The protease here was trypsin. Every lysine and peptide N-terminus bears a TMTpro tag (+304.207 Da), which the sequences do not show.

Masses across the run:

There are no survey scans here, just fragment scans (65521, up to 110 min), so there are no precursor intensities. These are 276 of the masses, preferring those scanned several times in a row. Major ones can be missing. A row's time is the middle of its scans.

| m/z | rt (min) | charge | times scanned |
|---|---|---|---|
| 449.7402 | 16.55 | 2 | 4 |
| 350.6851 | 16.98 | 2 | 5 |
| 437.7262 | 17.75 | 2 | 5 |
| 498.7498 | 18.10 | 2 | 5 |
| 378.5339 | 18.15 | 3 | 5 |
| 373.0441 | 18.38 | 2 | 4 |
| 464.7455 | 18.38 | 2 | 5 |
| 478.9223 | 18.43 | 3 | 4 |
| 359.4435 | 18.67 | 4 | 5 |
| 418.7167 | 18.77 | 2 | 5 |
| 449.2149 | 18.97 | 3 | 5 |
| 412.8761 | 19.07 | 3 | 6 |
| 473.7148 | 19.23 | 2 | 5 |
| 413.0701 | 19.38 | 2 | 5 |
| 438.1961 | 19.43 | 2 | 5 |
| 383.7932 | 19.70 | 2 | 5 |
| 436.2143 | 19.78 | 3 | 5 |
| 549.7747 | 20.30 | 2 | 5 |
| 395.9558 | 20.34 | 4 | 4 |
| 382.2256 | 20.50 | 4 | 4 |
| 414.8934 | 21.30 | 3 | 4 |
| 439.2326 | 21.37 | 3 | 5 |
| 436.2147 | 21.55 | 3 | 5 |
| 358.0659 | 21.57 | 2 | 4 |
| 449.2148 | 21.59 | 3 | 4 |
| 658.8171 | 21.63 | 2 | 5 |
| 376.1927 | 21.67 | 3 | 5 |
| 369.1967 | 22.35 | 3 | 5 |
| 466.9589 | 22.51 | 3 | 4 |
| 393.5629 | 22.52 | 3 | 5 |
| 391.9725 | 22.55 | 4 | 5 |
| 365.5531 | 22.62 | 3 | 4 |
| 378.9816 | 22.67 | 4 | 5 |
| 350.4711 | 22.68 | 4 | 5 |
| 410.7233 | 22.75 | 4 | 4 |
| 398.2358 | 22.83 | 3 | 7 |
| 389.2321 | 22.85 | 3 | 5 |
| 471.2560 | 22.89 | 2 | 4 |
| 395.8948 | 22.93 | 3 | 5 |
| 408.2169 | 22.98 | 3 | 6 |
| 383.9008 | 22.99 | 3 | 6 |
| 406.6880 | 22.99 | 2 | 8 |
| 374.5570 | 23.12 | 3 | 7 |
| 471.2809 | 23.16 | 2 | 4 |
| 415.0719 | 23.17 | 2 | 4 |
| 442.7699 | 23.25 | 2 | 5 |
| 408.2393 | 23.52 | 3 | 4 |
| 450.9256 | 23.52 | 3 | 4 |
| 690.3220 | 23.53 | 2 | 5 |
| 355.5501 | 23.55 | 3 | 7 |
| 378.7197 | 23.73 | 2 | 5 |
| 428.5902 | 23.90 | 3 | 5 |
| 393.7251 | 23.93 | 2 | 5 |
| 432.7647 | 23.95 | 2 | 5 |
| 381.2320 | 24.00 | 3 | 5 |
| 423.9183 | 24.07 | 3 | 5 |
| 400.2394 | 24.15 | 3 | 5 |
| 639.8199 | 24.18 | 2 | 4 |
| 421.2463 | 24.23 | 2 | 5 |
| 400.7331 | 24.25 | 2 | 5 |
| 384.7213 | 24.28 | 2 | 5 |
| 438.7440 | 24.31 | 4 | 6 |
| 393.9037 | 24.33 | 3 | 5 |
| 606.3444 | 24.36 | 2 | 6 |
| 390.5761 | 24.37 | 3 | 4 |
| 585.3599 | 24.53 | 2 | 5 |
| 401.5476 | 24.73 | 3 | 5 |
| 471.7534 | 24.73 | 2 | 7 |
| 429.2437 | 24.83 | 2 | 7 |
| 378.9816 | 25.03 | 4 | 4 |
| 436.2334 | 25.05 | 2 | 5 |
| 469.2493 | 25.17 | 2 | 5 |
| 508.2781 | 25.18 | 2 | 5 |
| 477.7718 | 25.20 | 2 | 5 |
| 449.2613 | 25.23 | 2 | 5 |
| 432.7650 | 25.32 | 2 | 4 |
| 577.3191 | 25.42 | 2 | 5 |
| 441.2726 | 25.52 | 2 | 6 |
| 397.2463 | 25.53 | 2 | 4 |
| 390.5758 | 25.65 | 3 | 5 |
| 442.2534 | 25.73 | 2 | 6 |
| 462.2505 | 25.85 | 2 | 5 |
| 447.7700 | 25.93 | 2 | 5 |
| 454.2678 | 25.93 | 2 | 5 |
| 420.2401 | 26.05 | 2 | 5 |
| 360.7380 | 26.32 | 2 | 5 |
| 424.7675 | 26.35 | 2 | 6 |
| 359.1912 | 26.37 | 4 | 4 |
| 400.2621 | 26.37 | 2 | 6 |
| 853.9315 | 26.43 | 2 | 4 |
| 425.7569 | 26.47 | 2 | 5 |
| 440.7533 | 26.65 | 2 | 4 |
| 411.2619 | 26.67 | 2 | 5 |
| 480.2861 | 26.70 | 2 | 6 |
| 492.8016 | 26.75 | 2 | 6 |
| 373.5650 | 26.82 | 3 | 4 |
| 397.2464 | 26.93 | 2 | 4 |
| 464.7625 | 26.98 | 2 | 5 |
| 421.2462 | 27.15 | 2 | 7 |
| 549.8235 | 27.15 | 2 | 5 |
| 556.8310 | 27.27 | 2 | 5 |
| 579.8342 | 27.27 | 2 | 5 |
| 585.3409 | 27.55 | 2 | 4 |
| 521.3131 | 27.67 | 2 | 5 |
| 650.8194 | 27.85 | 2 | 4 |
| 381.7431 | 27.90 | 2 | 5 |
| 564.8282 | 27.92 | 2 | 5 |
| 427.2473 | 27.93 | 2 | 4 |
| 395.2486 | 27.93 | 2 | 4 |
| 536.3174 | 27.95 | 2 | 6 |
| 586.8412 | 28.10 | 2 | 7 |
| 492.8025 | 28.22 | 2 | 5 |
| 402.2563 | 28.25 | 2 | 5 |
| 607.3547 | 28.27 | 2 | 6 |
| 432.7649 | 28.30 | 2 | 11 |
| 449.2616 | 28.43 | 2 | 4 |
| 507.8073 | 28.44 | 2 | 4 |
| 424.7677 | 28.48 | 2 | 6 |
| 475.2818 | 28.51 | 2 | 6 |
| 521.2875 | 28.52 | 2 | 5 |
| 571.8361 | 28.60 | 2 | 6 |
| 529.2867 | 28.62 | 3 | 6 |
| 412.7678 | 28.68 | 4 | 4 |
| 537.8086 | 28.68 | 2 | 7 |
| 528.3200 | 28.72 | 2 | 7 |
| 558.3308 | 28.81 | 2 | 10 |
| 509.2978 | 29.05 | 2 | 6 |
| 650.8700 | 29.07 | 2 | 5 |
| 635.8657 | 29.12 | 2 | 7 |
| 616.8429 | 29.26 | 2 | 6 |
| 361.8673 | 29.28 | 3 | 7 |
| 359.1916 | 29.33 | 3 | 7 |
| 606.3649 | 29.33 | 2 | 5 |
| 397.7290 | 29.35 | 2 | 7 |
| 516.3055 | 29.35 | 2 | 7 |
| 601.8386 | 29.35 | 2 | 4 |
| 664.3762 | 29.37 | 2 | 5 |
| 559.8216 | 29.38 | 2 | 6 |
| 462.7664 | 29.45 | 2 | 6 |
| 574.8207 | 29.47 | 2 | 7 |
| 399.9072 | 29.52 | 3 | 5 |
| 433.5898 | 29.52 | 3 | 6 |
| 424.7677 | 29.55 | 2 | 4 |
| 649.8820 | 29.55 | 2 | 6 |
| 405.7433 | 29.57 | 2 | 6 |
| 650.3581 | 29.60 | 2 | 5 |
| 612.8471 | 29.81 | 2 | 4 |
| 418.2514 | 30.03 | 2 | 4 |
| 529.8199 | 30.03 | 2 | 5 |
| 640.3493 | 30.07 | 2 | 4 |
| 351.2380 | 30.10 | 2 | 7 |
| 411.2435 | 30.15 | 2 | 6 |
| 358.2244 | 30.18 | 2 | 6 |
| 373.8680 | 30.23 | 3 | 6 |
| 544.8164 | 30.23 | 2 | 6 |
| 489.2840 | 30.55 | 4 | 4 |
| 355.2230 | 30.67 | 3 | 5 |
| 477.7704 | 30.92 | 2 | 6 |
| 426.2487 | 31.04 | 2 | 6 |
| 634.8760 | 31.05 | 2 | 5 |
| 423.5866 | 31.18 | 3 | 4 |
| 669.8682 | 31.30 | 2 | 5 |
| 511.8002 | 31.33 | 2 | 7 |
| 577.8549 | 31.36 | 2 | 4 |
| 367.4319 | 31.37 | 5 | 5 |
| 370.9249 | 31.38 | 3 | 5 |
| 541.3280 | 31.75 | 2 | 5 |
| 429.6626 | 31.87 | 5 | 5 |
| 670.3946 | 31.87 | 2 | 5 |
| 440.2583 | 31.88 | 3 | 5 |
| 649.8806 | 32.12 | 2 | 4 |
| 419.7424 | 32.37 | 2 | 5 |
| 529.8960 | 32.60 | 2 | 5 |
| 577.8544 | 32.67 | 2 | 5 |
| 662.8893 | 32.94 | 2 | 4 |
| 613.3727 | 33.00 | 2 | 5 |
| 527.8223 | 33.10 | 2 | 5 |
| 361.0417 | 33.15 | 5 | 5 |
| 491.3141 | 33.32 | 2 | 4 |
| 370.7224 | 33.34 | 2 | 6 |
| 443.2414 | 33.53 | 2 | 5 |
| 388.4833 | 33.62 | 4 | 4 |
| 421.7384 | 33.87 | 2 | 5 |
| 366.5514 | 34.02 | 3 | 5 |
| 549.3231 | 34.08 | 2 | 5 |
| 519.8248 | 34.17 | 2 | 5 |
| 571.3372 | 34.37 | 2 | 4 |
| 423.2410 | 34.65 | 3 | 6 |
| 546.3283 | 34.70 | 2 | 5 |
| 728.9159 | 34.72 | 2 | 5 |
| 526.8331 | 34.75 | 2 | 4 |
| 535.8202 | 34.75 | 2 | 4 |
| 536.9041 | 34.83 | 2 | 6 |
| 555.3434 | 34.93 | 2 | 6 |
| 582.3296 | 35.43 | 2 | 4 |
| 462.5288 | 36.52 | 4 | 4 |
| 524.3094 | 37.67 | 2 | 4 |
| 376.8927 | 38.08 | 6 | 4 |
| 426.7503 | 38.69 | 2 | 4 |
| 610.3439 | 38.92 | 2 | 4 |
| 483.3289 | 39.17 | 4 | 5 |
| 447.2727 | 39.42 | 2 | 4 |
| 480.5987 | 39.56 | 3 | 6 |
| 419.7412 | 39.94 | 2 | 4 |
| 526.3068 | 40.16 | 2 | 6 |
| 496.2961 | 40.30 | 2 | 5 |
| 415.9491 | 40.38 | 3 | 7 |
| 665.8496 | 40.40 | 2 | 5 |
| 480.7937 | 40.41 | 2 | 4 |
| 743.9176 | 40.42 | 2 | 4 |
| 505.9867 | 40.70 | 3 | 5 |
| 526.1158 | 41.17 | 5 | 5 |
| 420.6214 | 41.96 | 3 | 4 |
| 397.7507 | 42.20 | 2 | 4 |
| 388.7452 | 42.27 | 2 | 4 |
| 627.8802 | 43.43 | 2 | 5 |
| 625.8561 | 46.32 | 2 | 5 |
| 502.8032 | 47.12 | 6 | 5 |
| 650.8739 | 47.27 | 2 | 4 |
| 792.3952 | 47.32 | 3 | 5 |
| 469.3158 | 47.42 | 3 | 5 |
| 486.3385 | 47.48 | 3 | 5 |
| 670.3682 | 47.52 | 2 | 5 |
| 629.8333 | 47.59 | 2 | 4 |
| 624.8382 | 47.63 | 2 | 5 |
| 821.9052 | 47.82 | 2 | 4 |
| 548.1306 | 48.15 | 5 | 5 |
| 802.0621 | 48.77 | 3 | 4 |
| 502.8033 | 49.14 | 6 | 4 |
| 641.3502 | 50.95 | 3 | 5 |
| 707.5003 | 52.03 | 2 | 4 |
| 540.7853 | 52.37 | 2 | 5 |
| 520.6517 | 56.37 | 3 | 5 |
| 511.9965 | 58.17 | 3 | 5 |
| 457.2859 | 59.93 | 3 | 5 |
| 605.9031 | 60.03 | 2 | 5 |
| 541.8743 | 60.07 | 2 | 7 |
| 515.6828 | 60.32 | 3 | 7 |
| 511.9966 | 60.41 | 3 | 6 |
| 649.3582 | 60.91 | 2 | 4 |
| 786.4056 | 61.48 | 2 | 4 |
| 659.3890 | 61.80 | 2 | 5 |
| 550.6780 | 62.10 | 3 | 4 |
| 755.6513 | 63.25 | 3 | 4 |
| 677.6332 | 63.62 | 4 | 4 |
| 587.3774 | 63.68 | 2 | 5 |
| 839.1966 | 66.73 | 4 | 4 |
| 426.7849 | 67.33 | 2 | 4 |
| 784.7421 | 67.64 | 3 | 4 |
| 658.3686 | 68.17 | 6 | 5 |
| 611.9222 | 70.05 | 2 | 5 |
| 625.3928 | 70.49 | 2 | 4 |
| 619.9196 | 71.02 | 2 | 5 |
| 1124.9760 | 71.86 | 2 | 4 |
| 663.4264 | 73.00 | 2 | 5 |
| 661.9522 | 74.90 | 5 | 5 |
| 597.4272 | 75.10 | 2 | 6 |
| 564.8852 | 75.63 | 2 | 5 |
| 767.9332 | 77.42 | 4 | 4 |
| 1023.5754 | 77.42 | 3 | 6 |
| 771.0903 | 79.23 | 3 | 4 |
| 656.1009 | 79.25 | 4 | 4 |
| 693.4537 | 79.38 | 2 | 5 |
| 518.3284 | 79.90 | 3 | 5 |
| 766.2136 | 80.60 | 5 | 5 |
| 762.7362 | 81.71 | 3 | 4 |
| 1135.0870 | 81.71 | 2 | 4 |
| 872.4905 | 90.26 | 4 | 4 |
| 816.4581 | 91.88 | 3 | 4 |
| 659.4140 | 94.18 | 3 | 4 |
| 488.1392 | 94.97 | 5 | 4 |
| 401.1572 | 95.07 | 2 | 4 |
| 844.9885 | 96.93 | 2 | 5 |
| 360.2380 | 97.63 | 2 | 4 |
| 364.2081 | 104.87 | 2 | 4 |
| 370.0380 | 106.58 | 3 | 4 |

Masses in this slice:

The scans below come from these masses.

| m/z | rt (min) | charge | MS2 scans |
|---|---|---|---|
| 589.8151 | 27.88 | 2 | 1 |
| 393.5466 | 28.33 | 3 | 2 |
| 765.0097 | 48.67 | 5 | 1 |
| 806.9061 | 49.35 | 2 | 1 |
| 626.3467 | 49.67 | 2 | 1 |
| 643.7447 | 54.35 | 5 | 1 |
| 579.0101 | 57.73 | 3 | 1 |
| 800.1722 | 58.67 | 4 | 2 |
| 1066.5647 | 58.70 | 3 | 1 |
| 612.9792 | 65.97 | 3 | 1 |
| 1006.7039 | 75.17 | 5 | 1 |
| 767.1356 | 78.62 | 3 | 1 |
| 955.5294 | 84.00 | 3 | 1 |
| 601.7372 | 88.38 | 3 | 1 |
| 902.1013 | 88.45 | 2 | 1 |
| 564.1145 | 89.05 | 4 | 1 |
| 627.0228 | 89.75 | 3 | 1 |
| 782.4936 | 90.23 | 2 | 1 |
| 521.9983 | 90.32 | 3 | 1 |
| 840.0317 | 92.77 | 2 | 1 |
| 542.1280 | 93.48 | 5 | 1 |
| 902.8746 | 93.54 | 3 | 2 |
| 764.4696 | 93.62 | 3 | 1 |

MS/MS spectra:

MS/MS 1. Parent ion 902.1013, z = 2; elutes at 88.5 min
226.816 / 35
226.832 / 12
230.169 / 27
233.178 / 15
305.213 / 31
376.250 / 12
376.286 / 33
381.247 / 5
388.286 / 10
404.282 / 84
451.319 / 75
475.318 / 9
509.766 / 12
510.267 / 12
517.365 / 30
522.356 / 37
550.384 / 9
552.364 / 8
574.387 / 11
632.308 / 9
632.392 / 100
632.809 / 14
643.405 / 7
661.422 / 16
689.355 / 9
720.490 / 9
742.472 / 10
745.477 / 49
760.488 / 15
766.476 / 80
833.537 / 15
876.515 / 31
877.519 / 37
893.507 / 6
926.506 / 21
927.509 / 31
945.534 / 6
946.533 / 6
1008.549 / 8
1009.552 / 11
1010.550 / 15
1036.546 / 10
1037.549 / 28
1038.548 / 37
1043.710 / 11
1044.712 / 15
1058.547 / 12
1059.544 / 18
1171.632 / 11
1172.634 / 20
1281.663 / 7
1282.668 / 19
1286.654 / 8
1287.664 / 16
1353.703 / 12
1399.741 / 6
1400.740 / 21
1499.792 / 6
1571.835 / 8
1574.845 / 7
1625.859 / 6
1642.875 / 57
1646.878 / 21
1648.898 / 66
Sequence: AVVSVPIIGIVK
Estimated probability: 99%
Runners-up: none
Labelled peaks: {"y1": 451.319, "y2": 550.384, "y4": 720.490, "y7": 1043.710, "y7^2+": 522.356, "b1": 376.250, "b2": 475.318, "b3": 574.387, "b4": 661.422, "b5": 760.488, "b4-H2O": 643.405, "b5-H2O": 742.472, "intact tag": 305.213}

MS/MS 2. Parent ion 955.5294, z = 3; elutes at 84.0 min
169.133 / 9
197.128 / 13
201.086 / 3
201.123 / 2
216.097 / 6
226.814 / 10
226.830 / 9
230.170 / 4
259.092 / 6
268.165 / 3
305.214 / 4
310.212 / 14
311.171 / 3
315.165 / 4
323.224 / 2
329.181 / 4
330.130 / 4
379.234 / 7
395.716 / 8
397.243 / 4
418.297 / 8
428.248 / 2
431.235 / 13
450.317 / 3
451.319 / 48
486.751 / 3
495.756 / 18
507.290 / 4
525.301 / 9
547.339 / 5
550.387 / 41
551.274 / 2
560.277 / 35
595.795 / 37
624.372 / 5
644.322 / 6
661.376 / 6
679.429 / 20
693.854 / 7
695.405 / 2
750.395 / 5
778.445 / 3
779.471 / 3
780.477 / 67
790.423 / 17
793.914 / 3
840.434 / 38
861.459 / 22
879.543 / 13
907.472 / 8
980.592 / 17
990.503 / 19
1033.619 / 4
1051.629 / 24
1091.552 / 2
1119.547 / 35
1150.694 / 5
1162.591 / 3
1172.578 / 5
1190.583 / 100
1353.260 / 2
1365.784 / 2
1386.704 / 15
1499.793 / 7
Sequence: IENEAEEAPVLSQVATVTEVK
Estimated probability: 99%
Runners-up: none
Labelled peaks: {"y1": 451.319, "y2": 550.387, "y3": 679.429, "y4": 780.477, "y5": 879.543, "y6": 980.592, "y7": 1051.629, "y8": 1150.694, "y10": 1365.784, "b1": 418.297, "b2": 547.339, "b3": 661.376, "b4": 790.423, "b5": 861.459, "b6": 990.503, "b7": 1119.547, "b8": 1190.583, "b10": 1386.704, "b11": 1499.793, "y7-H2O": 1033.619, "b8-H2O": 1172.578, "a7": 1091.552, "a8": 1162.591, "internal PV-CO": 169.133, "internal PV": 197.128, "internal EA": 201.086, "internal LS": 201.123, "internal SQ": 216.097, "internal EE": 259.092, "internal APV": 268.165, "internal PVL": 310.212, "internal LSQ-H2O": 311.171, "internal SQV": 315.165, "internal LSQ": 329.181, "internal EAE": 330.130, "internal PVLS": 397.243, "internal VLSQ": 428.248, "internal PVLSQ": 525.301, "internal PVLSQV": 624.372, "intact tag": 305.214}

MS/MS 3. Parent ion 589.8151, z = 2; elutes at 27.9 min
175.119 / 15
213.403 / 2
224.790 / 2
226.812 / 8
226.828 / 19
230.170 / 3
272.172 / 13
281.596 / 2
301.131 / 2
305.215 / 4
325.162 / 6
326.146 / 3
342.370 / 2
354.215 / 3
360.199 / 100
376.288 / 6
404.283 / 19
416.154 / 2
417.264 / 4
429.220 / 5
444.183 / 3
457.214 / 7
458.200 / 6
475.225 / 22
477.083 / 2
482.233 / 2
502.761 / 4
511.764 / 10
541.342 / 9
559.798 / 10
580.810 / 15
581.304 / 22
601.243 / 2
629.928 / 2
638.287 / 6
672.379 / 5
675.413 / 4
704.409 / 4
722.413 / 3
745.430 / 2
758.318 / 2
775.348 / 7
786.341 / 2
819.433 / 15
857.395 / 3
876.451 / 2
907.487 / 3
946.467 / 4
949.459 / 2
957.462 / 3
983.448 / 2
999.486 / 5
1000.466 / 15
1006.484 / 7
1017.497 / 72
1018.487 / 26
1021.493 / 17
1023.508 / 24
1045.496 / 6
Sequence: VHYN(deam)GQR
Estimated probability: 99%
Runners-up: none
Labelled peaks: {"y1": 175.119, "y3": 360.199, "y4": 475.225, "y5": 638.287, "y6": 775.348, "b1": 404.283, "b2": 541.342, "b3": 704.409, "b4": 819.433, "b5": 876.451, "b6^2+": 502.761, "y4-H2O": 457.214, "y4-NH3": 458.200, "y6-NH3": 758.318, "a1": 376.288, "precursor-H2O^2+": 580.810, "precursor-NH3^2+": 581.304, "internal HY": 301.131, "internal HYN(deam)": 416.154, "intact tag": 305.215}

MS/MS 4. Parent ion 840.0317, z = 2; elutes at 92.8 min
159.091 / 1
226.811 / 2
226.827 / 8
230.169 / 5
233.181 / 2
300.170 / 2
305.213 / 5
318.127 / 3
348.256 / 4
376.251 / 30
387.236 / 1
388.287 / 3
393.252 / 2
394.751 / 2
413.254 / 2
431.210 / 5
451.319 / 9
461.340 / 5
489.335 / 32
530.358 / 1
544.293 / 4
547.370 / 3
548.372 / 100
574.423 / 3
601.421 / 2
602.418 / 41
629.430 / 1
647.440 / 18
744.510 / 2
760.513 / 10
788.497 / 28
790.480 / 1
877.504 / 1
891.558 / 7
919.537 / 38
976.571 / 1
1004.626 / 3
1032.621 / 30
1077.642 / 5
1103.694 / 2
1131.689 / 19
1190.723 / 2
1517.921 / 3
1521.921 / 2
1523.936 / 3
Sequence: AILWMIVPK
Estimated probability: 99%
Runners-up: none
Labelled peaks: {"y1": 451.319, "y2": 548.372, "y3": 647.440, "y5": 891.558, "y6": 1077.642, "y7": 1190.723, "b1": 376.251, "b2": 489.335, "b3": 602.418, "b4": 788.497, "b5": 919.537, "b6": 1032.621, "b7": 1131.689, "y2-H2O": 530.358, "y3-H2O": 629.430, "a1": 348.256, "a2": 461.340, "a3": 574.423, "a6": 1004.626, "a7": 1103.694, "internal LW": 300.170, "internal WM": 318.127, "internal ILW": 413.254, "internal LWM": 431.210, "internal ILWM": 544.293, "imm(W)": 159.091, "intact tag": 305.213}

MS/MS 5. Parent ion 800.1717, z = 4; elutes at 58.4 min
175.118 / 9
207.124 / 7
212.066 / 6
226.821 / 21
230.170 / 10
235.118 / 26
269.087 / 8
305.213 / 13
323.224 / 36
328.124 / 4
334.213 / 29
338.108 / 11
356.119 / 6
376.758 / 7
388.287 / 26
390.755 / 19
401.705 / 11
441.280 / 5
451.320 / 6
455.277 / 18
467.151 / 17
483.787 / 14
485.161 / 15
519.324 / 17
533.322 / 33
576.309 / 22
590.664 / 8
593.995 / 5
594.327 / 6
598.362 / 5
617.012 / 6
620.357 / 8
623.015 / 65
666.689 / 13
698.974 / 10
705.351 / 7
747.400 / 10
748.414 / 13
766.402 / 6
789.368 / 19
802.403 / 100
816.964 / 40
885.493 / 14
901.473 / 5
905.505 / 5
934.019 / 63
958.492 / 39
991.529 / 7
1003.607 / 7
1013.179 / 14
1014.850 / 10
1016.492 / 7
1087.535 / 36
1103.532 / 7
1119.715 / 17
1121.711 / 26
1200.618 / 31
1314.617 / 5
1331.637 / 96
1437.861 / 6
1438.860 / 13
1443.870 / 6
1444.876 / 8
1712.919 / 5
Sequence: N(-nh3)NGSEVQSLDPHKIEGVPESNISR
Estimated probability: 35%
Runners-up: NN(-nh3)GSEVQSLDPHKIEGVPESNISR, probability 35%
The fragments leave the site open.
Labelled peaks (top candidate): {"y1": 175.118, "y5": 576.309, "y6": 705.351, "y7": 802.403, "y7^2+": 401.705, "y8": 901.473, "y9": 958.492, "y10": 1087.535, "y11": 1200.618, "y12^2+": 816.964, "y13^2+": 885.493, "y13^3+": 590.664, "y14^2+": 934.019, "y14^3+": 623.015, "y15^2+": 991.529, "b5": 789.368, "b7": 1016.492, "b8": 1103.532, "b10": 1331.637, "b13^3+": 666.689, "b15^3+": 747.400, "b16^3+": 766.402, "b10-NH3": 1314.617, "internal PH-CO": 207.124, "internal PH": 235.118, "intact tag": 305.213}

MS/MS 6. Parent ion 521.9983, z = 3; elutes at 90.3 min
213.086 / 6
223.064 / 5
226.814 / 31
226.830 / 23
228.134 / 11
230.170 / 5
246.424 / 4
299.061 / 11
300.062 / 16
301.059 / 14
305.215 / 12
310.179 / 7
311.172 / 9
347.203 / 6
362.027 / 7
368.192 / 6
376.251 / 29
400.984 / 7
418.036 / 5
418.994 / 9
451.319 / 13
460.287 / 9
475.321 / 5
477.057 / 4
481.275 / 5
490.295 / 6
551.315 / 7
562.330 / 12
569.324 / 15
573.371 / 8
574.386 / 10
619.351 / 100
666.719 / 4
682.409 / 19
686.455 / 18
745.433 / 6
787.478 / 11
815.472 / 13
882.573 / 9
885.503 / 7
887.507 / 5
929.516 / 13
Sequence: YTLPVLILTAR
Estimated probability: 99%
Runners-up: none
Labelled peaks: {"y3": 347.203, "y4": 460.287, "y5": 573.371, "y6": 686.455, "y8": 882.573, "b2": 569.324, "b3": 682.409, "b2-H2O": 551.315, "intact tag": 305.215}

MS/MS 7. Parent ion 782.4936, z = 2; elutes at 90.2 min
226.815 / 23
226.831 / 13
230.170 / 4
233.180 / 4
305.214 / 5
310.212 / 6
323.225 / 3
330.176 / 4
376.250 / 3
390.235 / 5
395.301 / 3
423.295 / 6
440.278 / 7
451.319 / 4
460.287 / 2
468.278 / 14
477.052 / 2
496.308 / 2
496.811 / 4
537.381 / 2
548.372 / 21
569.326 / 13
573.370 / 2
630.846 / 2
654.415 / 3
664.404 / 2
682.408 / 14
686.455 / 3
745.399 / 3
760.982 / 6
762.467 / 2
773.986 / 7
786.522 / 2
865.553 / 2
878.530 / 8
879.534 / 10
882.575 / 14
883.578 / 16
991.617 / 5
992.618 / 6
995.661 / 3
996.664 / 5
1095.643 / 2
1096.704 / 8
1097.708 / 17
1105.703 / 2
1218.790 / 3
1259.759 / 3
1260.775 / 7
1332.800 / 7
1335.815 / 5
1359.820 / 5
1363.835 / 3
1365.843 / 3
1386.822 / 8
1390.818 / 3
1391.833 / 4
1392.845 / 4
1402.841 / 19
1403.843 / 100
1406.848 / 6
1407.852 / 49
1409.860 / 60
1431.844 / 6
Same neutral mass as scan 6, in a different charge state and at about the same time. The peaks in common include scan 6's b2, b3, y4, y5, y6 and y8.
Sequence: YTLPVLILTAR
Estimated probability: 99%
Runners-up: none
Labelled peaks: {"y4": 460.287, "y5": 573.370, "y6": 686.455, "y8": 882.575, "y9": 995.661, "y10": 1096.704, "b1": 468.278, "b2": 569.326, "b3": 682.408, "b5": 878.530, "b6": 991.617, "y3-NH3": 330.176, "y8-NH3": 865.553, "b3-H2O": 664.404, "a1": 440.278, "a3": 654.415, "precursor-NH3^2+": 773.986, "intact tag": 305.214, "y8 isotope": 883.578, "b6 isotope": 992.618}

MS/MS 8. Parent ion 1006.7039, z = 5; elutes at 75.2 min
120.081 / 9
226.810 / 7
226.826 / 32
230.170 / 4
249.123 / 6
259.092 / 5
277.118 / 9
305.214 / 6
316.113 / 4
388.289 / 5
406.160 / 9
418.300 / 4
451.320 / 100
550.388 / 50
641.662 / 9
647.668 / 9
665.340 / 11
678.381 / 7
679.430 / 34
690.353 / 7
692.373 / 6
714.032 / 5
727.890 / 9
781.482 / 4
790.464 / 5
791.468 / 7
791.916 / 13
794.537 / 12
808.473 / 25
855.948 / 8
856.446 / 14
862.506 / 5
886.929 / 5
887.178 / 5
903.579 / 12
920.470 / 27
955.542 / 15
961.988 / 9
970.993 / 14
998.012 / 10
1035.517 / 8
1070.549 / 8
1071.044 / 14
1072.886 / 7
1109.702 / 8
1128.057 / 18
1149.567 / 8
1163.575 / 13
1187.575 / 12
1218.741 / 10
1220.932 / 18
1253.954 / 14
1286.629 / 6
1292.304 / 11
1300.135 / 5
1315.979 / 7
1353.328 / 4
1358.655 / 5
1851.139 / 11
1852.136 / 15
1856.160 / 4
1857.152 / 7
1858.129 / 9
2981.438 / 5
Sequence: LMEIAQQQHAQQQ(deam)TAGADASANNAKDDDVVDAEFEEVK selected as M+1
Estimated probability: 45%
Runners-up: LMEIAQQQHAQQ(deam)QTAGADASANNAKDDDVVDAEFEEVK selected as M+1, probability 40%
Labelled peaks (top candidate): {"y1": 451.320, "y2": 550.388, "y3": 679.430, "y4": 808.473, "y5": 955.542, "y27^3+": 1149.567, "b1": 418.300, "b3": 678.381, "b4": 791.468, "b5": 862.506, "b9^2+": 692.373, "b10^2+": 727.890, "b11^2+": 791.916, "b12^2+": 855.948, "b13^2+": 920.470, "b14^2+": 970.993, "b17^2+": 1070.549, "b18^2+": 1128.057, "b19^2+": 1163.575, "b28^3+": 1187.575, "b33^3+": 1358.655, "y4-H2O": 790.464, "b14-H2O^2+": 961.988, "internal EF-CO": 249.123, "internal EE": 259.092, "internal EF": 277.118, "internal DAE": 316.113, "internal EFE": 406.160, "imm(F)": 120.081, "intact tag": 305.214, "b12^2+ isotope": 856.446, "b17^2+ isotope": 1071.044}

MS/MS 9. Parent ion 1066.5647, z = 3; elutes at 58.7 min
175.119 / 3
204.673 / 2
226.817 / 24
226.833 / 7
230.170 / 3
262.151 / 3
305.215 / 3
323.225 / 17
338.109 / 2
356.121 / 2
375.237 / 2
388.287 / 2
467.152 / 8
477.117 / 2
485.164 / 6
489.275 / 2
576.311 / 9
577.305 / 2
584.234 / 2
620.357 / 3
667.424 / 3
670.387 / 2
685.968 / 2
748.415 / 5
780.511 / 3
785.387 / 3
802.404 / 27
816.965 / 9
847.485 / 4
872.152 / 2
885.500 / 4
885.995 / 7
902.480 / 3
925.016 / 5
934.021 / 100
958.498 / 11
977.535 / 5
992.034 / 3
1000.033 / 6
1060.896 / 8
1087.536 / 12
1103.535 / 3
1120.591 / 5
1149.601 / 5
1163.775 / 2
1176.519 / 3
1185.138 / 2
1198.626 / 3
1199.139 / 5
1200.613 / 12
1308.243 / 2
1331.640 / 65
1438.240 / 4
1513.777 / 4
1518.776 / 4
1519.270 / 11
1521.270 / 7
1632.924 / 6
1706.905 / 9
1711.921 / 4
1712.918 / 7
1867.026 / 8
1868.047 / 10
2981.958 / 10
Sequence: N(-nh3)NGSEVQSLDPHKIEGVPESNISR
Estimated probability: 30%
Runners-up: NN(-nh3)GSEVQSLDPHKIEGVPESNISR, probability 30%; NNGSEVQ(-nh3)SLDPHKIEGVPESNISR, probability 15%
The fragments leave the site open.
Labelled peaks (top candidate): {"y1": 175.119, "y2": 262.151, "y3": 375.237, "y4": 489.275, "y5": 576.311, "y7": 802.404, "y9": 958.498, "y10": 1087.536, "y11": 1200.613, "y12": 1632.924, "y12^2+": 816.965, "y13^2+": 885.500, "y14": 1867.026, "y14^2+": 934.021, "b8": 1103.535, "b10": 1331.640, "b15^2+": 1120.591, "b17^2+": 1198.626, "y7-NH3": 785.387, "y14-H2O^2+": 925.016, "precursor-NH3^3+": 1060.896, "internal PHK": 667.424, "intact tag": 305.215, "y13^2+ isotope": 885.995}

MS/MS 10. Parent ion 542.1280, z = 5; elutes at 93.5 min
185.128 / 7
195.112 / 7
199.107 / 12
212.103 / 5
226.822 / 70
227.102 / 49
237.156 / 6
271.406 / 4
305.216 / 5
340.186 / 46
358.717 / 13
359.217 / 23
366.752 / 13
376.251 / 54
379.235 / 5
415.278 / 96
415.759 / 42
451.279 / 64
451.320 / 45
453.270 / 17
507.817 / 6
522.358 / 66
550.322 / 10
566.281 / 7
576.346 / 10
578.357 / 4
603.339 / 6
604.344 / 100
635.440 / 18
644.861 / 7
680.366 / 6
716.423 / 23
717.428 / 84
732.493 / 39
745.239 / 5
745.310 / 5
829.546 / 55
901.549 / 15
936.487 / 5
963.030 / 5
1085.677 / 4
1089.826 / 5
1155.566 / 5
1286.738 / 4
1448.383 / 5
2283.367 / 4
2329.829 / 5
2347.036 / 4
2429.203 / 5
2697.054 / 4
Sequence: APMILALANPEPEILPPLAK
Estimated probability: 99%
Runners-up: none
Labelled peaks: {"y1": 451.320, "y2": 522.358, "y3": 635.440, "y4": 732.493, "y4^2+": 366.752, "y5": 829.546, "y5^2+": 415.278, "b1": 376.251, "b3": 604.344, "b4": 717.428, "b6": 901.549, "b8": 1085.677, "a3": 576.346, "internal LA": 185.128, "internal PP": 195.112, "internal PE-CO": 199.107, "internal NP": 212.103, "internal PE": 227.102, "internal PEI": 340.186, "internal PPLA": 379.235, "internal PEIL": 453.270, "internal PEILP": 550.322, "internal PEPEI": 566.281, "intact tag": 305.216}

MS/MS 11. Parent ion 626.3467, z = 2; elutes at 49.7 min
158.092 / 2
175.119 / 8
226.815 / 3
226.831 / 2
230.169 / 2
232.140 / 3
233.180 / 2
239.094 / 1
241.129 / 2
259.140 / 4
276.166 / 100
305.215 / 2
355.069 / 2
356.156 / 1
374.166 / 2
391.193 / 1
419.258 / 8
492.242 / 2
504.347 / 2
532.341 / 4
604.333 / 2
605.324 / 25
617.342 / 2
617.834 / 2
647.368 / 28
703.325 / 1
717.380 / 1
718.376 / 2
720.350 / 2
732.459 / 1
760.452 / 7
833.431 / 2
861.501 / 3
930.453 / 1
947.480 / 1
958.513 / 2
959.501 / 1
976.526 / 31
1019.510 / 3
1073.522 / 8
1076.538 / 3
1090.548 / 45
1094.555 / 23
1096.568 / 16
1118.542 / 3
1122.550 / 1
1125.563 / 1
Sequence: NLDITDTR
Estimated probability: 99%
Runners-up: none
Labelled peaks: {"y1": 175.119, "y2": 276.166, "y3": 391.193, "y4": 492.242, "y5": 605.324, "y6": 720.350, "y7": 833.431, "b1": 419.258, "b2": 532.341, "b3": 647.368, "b4": 760.452, "b5": 861.501, "b6": 976.526, "y1-NH3": 158.092, "y2-NH3": 259.140, "y3-NH3": 374.166, "y6-NH3": 703.325, "b6-H2O": 958.513, "b6-NH3": 959.501, "a2": 504.347, "a4": 732.459, "precursor-H2O^2+": 617.342, "precursor-NH3^2+": 617.834, "intact tag": 305.215}

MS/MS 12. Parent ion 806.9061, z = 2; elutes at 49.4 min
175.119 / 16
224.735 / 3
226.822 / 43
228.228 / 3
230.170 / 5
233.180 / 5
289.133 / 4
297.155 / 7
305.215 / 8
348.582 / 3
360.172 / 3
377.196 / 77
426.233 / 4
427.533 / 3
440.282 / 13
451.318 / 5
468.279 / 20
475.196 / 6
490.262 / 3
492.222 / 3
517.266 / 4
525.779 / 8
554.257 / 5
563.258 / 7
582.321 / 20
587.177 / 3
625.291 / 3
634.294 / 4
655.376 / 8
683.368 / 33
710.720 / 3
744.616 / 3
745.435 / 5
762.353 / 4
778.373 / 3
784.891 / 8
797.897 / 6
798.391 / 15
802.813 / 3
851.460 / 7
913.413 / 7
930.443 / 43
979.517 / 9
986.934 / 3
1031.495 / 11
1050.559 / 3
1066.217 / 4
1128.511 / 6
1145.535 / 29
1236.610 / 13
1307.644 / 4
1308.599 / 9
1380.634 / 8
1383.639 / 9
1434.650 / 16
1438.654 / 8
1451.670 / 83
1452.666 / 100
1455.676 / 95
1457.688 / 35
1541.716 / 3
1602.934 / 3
Sequence: YNTPAQAADAMR
Estimated probability: 99%
Runners-up: none
Labelled peaks: {"y1": 175.119, "y3": 377.196, "y4": 492.222, "y5": 563.258, "y6": 634.294, "y7": 762.353, "y9": 930.443, "y10": 1031.495, "y11": 1145.535, "b1": 468.279, "b2": 582.321, "b3": 683.368, "b5": 851.460, "b6": 979.517, "b7": 1050.559, "b9": 1236.610, "b10": 1307.644, "y2-NH3": 289.133, "y3-NH3": 360.172, "y4-NH3": 475.196, "y9-NH3": 913.413, "y11-NH3": 1128.511, "a1": 440.282, "a3": 655.376, "precursor-H2O^2+": 797.897, "precursor-NH3^2+": 798.391, "internal PAQ": 297.155, "internal PAQAAD": 554.257, "intact tag": 305.215}

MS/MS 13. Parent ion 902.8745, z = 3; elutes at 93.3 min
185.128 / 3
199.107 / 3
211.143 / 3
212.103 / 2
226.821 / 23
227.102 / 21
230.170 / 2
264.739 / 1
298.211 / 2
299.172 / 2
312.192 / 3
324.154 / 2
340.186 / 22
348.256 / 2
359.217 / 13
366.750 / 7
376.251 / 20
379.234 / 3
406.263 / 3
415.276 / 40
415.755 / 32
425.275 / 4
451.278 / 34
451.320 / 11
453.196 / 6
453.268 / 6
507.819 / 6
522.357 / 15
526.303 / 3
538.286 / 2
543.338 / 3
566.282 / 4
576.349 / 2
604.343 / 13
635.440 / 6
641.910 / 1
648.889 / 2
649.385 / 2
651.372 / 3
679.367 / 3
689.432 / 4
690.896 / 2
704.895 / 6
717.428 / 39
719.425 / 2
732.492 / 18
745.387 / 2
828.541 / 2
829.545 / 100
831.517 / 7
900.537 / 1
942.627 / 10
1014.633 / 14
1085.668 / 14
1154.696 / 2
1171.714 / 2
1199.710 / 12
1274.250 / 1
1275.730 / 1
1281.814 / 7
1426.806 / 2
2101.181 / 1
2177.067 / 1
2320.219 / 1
The same neutral mass as scan 10, in a different charge state and at about the same time. Recurring here: scan 10's b8, y1, y2, y3, y4, y4^2+, y5 and y5^2+.
Sequence: APMILALANPEPEILPPLAK
Estimated probability: 99%
Runners-up: none
Labelled peaks: {"y1": 451.320, "y2": 522.357, "y3": 635.440, "y4": 732.492, "y4^2+": 366.750, "y5": 829.545, "y5^2+": 415.276, "y6": 942.627, "y9": 1281.814, "b1": 376.251, "b3": 604.343, "b4": 717.428, "b7": 1014.633, "b8": 1085.668, "b9": 1199.710, "a1": 348.256, "a3": 576.349, "a4": 689.432, "a9": 1171.714, "internal LA": 185.128, "internal PE-CO": 199.107, "internal LP": 211.143, "internal NP": 212.103, "internal PE": 227.102, "internal ILA": 298.211, "internal LAN": 299.172, "internal PEP": 324.154, "internal PEI": 340.186, "internal PPLA": 379.234, "internal PEPE": 453.196, "internal PEIL": 453.268, "internal PMILA": 526.303, "internal PEPEI": 566.282, "internal PEPEIL": 679.367}

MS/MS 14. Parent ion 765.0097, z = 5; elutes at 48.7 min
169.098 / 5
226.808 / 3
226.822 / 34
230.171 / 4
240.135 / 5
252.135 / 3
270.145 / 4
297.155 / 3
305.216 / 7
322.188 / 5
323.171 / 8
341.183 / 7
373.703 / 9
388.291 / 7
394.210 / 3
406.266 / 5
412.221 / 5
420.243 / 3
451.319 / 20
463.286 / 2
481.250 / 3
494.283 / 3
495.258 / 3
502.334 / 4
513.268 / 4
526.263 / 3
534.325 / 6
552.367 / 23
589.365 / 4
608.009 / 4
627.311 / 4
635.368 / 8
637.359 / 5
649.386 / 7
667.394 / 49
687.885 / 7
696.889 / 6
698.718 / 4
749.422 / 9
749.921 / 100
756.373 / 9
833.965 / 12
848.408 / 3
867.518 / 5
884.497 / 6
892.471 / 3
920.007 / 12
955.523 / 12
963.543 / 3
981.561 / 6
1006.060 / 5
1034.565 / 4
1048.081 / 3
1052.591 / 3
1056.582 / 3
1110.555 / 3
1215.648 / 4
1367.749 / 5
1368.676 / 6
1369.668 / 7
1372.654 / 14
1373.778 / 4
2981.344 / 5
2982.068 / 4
Sequence: TQTEQSSKPATAATTSETPAATANTVDTK
Estimated probability: 99%
Runners-up: none
Labelled peaks: {"y1": 451.319, "y2": 552.367, "y3": 667.394, "y5": 867.518, "y6": 981.561, "y7": 1052.591, "y11^2+": 696.889, "b1": 406.266, "b2": 534.325, "b3": 635.368, "b5": 892.471, "b8^2+": 749.921, "b10^2+": 833.965, "b11^2+": 884.497, "b12^2+": 920.007, "b13^2+": 955.523, "b14^2+": 1006.060, "b15^2+": 1056.582, "y3-H2O": 649.386, "y4-NH3": 749.422, "y6-H2O": 963.543, "y7-H2O": 1034.565, "y11-H2O^2+": 687.885, "b15-NH3^2+": 1048.081, "internal PA": 169.098, "internal PAA": 240.135, "internal PAT-H2O": 252.135, "internal PAT": 270.145, "internal PATA": 341.183, "internal PATAA": 412.221, "internal PATAAT": 513.268, "internal PAATAN": 526.263, "intact tag": 305.216}

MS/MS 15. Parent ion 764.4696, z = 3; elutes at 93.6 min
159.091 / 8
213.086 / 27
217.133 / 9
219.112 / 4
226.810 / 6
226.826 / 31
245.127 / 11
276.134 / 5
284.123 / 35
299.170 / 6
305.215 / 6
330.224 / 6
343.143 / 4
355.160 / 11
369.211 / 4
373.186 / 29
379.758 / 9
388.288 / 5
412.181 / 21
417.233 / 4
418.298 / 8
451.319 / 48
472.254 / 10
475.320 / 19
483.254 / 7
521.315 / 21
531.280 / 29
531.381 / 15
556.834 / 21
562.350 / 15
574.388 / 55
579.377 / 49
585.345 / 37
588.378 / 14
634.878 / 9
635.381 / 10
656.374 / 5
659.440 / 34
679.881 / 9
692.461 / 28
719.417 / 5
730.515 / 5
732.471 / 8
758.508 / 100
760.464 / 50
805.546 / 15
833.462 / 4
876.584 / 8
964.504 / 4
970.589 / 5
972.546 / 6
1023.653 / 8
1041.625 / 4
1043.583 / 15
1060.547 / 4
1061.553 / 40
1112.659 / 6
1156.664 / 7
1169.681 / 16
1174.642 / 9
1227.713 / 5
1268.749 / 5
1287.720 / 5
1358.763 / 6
Sequence: LIQVPDAAGVFALIQK
Estimated probability: 99%
Runners-up: none
Labelled peaks: {"y1": 451.319, "y2": 579.377, "y3": 692.461, "y4": 805.546, "y5": 876.584, "y6": 1023.653, "b1": 418.298, "b2": 531.381, "b3": 659.440, "b4": 758.508, "b6": 970.589, "b7": 1041.625, "b8": 1112.659, "b9": 1169.681, "b10": 1268.749, "y2-NH3": 562.350, "a4": 730.515, "internal PDA": 284.123, "internal AAGV": 299.170, "internal PDAA": 355.160, "internal PDAAG": 412.181, "intact tag": 305.215}
Looks chimeric with: GIVWPDAIAPFQVAILPMNMHK (4+), giving b2 475.320, b3 574.388, y2 588.378, y3 719.417, b4 760.464, y4 833.462, y5 964.504, b6 972.546, b7 1043.583, y6 1061.553, b8 1156.664, y7 1174.642, y8 1287.720, y9 1358.763

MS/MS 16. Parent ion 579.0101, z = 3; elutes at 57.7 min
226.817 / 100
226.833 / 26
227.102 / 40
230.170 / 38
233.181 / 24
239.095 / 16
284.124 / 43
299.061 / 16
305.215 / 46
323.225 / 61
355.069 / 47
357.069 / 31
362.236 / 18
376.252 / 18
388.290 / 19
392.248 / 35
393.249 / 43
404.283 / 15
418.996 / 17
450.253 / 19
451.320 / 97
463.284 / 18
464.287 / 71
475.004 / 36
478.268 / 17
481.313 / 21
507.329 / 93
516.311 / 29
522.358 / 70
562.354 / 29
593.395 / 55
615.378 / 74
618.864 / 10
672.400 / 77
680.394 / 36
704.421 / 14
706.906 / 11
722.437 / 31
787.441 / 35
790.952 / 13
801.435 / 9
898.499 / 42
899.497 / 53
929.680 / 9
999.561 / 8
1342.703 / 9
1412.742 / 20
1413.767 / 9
Sequence: GPGVGPEIEAAK selected as M+2
Estimated probability: 99%
Runners-up: none
Labelled peaks: {"y1": 451.320, "y2": 522.358, "y3": 593.395, "y4": 722.437, "b1": 362.236, "b3": 516.311, "b4": 615.378, "b5": 672.400, "b7": 898.499, "y4-H2O": 704.421, "internal GPE": 284.124, "intact tag": 305.215, "b7 isotope": 899.497}

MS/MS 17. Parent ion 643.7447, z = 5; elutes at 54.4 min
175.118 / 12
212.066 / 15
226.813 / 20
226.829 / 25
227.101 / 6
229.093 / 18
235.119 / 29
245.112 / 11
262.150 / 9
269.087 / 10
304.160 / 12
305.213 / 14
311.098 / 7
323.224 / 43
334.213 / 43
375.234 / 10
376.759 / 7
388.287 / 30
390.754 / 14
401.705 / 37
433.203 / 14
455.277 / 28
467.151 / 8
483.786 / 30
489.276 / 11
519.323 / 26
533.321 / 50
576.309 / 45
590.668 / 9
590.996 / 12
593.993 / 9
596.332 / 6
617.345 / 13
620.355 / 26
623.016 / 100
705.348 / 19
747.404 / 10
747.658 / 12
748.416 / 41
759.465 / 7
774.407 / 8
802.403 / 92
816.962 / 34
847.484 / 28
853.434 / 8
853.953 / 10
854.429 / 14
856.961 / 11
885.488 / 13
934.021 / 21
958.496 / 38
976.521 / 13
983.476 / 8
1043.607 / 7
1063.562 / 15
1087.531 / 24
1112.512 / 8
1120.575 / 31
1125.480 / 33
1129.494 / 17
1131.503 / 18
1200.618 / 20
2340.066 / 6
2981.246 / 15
Sequence: NNGSEVQSLDPHKIEGVPESNISR
Estimated probability: 99%
Runners-up: none
Labelled peaks: {"y1": 175.118, "y2": 262.150, "y3": 375.234, "y4": 489.276, "y5": 576.309, "y6": 705.348, "y7": 802.403, "y7^2+": 401.705, "y9": 958.496, "y10": 1087.531, "y11": 1200.618, "y12^2+": 816.962, "y13^2+": 885.488, "y13^3+": 590.668, "y14^2+": 934.021, "y14^3+": 623.016, "intact tag": 305.213}

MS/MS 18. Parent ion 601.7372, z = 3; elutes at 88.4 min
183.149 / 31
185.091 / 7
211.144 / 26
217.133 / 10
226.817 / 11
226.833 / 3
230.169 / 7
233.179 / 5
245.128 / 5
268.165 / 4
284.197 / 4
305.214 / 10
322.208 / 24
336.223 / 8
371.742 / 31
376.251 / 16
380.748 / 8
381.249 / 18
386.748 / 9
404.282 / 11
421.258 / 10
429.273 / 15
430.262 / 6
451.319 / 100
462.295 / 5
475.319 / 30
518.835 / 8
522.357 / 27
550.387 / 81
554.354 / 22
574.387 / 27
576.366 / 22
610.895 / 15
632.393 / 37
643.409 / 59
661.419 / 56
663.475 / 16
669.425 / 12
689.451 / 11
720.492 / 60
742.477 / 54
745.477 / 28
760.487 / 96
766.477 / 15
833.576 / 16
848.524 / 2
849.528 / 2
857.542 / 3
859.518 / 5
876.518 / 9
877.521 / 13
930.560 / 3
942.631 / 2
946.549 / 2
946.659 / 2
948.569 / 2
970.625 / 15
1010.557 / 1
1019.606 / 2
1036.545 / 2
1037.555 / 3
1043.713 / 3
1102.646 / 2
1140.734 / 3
The same neutral mass as scan 1, at another charge and at about the same time. Shared peaks include scan 1's b3, b4, b5, y1, y2, y4, y7 and y7^2+.
Sequence: AVVSVPIIGIVK
Estimated probability: 99%
Runners-up: none
Labelled peaks: {"y1": 451.319, "y2": 550.387, "y3": 663.475, "y4": 720.492, "y5": 833.576, "y6": 946.659, "y7": 1043.713, "y7^2+": 522.357, "b1": 376.251, "b2": 475.319, "b3": 574.387, "b4": 661.419, "b5": 760.487, "b6": 857.542, "b7": 970.625, "b9": 1140.734, "b4-H2O": 643.409, "b5-H2O": 742.477, "a7": 942.631, "internal PI-CO": 183.149, "internal PI": 211.144, "internal IIG": 284.197, "internal PIIG": 381.249, "intact tag": 305.214}

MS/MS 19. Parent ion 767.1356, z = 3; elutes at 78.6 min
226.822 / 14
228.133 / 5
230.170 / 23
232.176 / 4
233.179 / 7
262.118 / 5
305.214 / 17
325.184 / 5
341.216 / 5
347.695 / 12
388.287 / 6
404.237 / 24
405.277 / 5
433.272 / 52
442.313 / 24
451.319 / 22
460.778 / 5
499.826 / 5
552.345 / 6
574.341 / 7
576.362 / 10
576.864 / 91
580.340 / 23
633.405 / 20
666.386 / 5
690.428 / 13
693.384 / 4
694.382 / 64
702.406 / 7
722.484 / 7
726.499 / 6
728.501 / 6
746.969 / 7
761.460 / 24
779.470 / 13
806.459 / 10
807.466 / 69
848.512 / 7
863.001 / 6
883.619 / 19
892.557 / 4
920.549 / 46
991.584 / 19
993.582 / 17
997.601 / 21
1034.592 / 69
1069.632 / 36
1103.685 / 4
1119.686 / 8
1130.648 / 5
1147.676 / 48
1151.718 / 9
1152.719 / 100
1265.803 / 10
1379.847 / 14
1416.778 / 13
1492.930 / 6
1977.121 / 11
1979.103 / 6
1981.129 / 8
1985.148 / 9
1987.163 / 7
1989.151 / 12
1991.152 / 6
Sequence: QFNLLNLPGDKK
Estimated probability: 99%
Runners-up: none
Labelled peaks: {"y1": 451.319, "y2": 883.619, "y2^2+": 442.313, "y3^2+": 499.826, "y5": 1152.719, "y5^2+": 576.864, "y6": 1265.803, "y6^2+": 633.405, "y7": 1379.847, "y7^2+": 690.428, "y8": 1492.930, "y8^2+": 746.969, "b1": 433.272, "b2": 580.340, "b3": 694.382, "b4": 807.466, "b5": 920.549, "b6": 1034.592, "b7": 1147.676, "b10": 1416.778, "b7-NH3": 1130.648, "a1": 405.277, "a2": 552.345, "a3": 666.386, "a4": 779.470, "a5": 892.557, "a7": 1119.686, "precursor-NH3^3+": 761.460, "internal NL": 228.133, "internal FN": 262.118, "internal NLP": 325.184, "internal NLL": 341.216, "internal PGDK": 702.406, "intact tag": 305.214}

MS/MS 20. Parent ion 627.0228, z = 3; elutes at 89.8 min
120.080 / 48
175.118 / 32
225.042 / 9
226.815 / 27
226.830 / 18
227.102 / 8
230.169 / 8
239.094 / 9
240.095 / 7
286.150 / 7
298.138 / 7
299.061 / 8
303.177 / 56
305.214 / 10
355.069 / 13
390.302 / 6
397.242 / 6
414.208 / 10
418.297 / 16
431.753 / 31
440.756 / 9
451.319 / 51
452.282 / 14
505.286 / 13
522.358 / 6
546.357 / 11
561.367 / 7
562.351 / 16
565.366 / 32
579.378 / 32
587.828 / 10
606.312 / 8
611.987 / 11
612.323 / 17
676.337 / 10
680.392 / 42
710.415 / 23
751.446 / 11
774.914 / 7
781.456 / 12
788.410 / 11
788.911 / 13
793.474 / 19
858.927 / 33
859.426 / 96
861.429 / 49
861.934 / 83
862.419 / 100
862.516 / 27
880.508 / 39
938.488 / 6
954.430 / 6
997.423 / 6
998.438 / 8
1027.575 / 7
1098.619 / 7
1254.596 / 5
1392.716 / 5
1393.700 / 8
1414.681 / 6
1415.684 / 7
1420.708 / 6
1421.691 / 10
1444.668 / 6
Sequence: FLDLSFAAMQK
Estimated probability: 90%
Runners-up: none
Labelled peaks: {"y1": 451.319, "y2": 579.378, "y3": 710.415, "y4": 781.456, "b1": 452.282, "b2": 565.366, "b3": 680.392, "b4": 793.474, "b5": 880.508, "b6": 1027.575, "b7": 1098.619, "y2-H2O": 561.367, "y2-NH3": 562.351, "imm(F)": 120.080, "intact tag": 305.214}

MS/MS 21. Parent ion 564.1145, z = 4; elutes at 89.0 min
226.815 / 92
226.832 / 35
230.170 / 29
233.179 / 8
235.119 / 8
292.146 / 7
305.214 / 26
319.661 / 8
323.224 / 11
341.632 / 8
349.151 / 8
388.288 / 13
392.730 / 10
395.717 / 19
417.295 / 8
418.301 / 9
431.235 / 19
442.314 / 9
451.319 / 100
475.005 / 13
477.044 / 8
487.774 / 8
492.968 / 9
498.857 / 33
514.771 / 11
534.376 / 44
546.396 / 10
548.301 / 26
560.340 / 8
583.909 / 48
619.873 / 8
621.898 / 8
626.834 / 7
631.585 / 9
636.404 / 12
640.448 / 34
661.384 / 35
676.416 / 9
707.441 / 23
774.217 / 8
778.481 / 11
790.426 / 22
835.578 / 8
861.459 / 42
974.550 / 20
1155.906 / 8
Sequence: ENLEALLVALKK
Estimated probability: 99%
Runners-up: none
Labelled peaks: {"y1": 451.319, "y2^2+": 442.314, "y3^2+": 498.857, "y4^2+": 534.376, "y5^2+": 583.909, "y6^2+": 640.448, "b2": 548.301, "b3": 661.384, "b4": 790.426, "b5": 861.459, "b6": 974.550, "internal LK": 546.396, "intact tag": 305.214}

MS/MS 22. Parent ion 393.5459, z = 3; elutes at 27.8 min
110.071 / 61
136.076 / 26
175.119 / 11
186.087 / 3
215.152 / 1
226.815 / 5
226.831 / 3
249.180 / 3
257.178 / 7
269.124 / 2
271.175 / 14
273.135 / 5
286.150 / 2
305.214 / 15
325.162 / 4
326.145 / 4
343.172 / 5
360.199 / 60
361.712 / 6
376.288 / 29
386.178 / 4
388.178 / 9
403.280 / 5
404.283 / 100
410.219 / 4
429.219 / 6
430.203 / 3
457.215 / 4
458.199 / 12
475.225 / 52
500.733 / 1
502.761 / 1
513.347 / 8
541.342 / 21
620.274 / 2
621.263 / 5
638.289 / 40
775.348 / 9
The same neutral mass as scan 3, at another charge and at about the same time. Shared peaks include that scan's b1, b2, b6^2+, y1, y3, y4, y5 and y6.
Sequence: VHYN(deam)GQR
Estimated probability: 99%
Runners-up: none
Labelled peaks: {"y1": 175.119, "y3": 360.199, "y4": 475.225, "y5": 638.289, "y6": 775.348, "y6^2+": 388.178, "b1": 404.283, "b2": 541.342, "b2^2+": 271.175, "b4^2+": 410.219, "b6^2+": 502.761, "y2-NH3": 286.150, "y3-NH3": 343.172, "y4-H2O": 457.215, "y4-NH3": 458.199, "y5-NH3": 621.263, "a1": 376.288, "a2": 513.347, "internal GQ": 186.087, "imm(H)": 110.071, "imm(Y)": 136.076, "intact tag": 305.214}

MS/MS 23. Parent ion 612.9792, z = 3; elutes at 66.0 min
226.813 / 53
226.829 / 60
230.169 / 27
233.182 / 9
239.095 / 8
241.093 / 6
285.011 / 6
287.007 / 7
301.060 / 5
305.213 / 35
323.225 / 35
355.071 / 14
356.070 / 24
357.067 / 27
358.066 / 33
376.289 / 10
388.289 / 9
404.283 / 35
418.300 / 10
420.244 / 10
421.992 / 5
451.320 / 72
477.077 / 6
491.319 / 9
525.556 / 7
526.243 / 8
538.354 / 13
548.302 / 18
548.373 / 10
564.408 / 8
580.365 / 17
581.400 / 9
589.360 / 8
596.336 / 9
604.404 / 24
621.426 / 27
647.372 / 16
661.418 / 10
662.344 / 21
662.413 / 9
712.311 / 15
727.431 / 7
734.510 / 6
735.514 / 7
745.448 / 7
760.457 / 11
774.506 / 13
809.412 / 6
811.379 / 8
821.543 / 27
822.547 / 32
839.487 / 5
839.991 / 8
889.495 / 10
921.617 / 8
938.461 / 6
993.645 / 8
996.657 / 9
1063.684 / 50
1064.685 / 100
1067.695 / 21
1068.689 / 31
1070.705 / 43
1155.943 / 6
Sequence: DQVIEHVADMYGR
Estimated probability: 90%
Runners-up: none
Labelled peaks: {"y4": 526.243, "y6": 712.311, "y7": 811.379, "b1": 420.244, "b2": 548.302, "b3": 647.372, "b4": 760.457, "b5": 889.495, "intact tag": 305.213}

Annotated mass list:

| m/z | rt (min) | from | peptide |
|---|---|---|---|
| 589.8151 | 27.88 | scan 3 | VHYN(deam)GQR |
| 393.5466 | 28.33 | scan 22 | VHYN(deam)GQR |
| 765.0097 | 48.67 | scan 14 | TQTEQSSKPATAATTSETPAATANTVDTK |
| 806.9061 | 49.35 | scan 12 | YNTPAQAADAMR |
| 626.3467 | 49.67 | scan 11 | NLDITDTR |
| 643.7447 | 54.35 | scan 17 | NNGSEVQSLDPHKIEGVPESNISR |
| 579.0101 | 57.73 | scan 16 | GPGVGPEIEAAK selected as M+2 |
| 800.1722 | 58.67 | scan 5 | N(-nh3)NGSEVQSLDPHKIEGVPESNISR (only a guess) |
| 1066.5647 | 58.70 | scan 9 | N(-nh3)NGSEVQSLDPHKIEGVPESNISR (only a guess) |
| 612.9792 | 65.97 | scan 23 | DQVIEHVADMYGR |
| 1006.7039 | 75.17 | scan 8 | LMEIAQQQHAQQQ(deam)TAGADASANNAKDDDVVDAEFEEVK selected as M+1 (uncertain) |
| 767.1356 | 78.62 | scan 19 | QFNLLNLPGDKK |
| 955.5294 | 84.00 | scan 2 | IENEAEEAPVLSQVATVTEVK |
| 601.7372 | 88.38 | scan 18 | AVVSVPIIGIVK |
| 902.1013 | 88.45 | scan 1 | AVVSVPIIGIVK |
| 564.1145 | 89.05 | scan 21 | ENLEALLVALKK |
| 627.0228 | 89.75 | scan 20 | FLDLSFAAMQK |
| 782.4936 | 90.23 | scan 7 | YTLPVLILTAR |
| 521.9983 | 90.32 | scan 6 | YTLPVLILTAR |
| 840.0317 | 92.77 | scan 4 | AILWMIVPK |
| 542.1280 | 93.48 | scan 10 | APMILALANPEPEILPPLAK |
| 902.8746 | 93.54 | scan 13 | APMILALANPEPEILPPLAK |
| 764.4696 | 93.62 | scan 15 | LIQVPDAAGVFALIQK |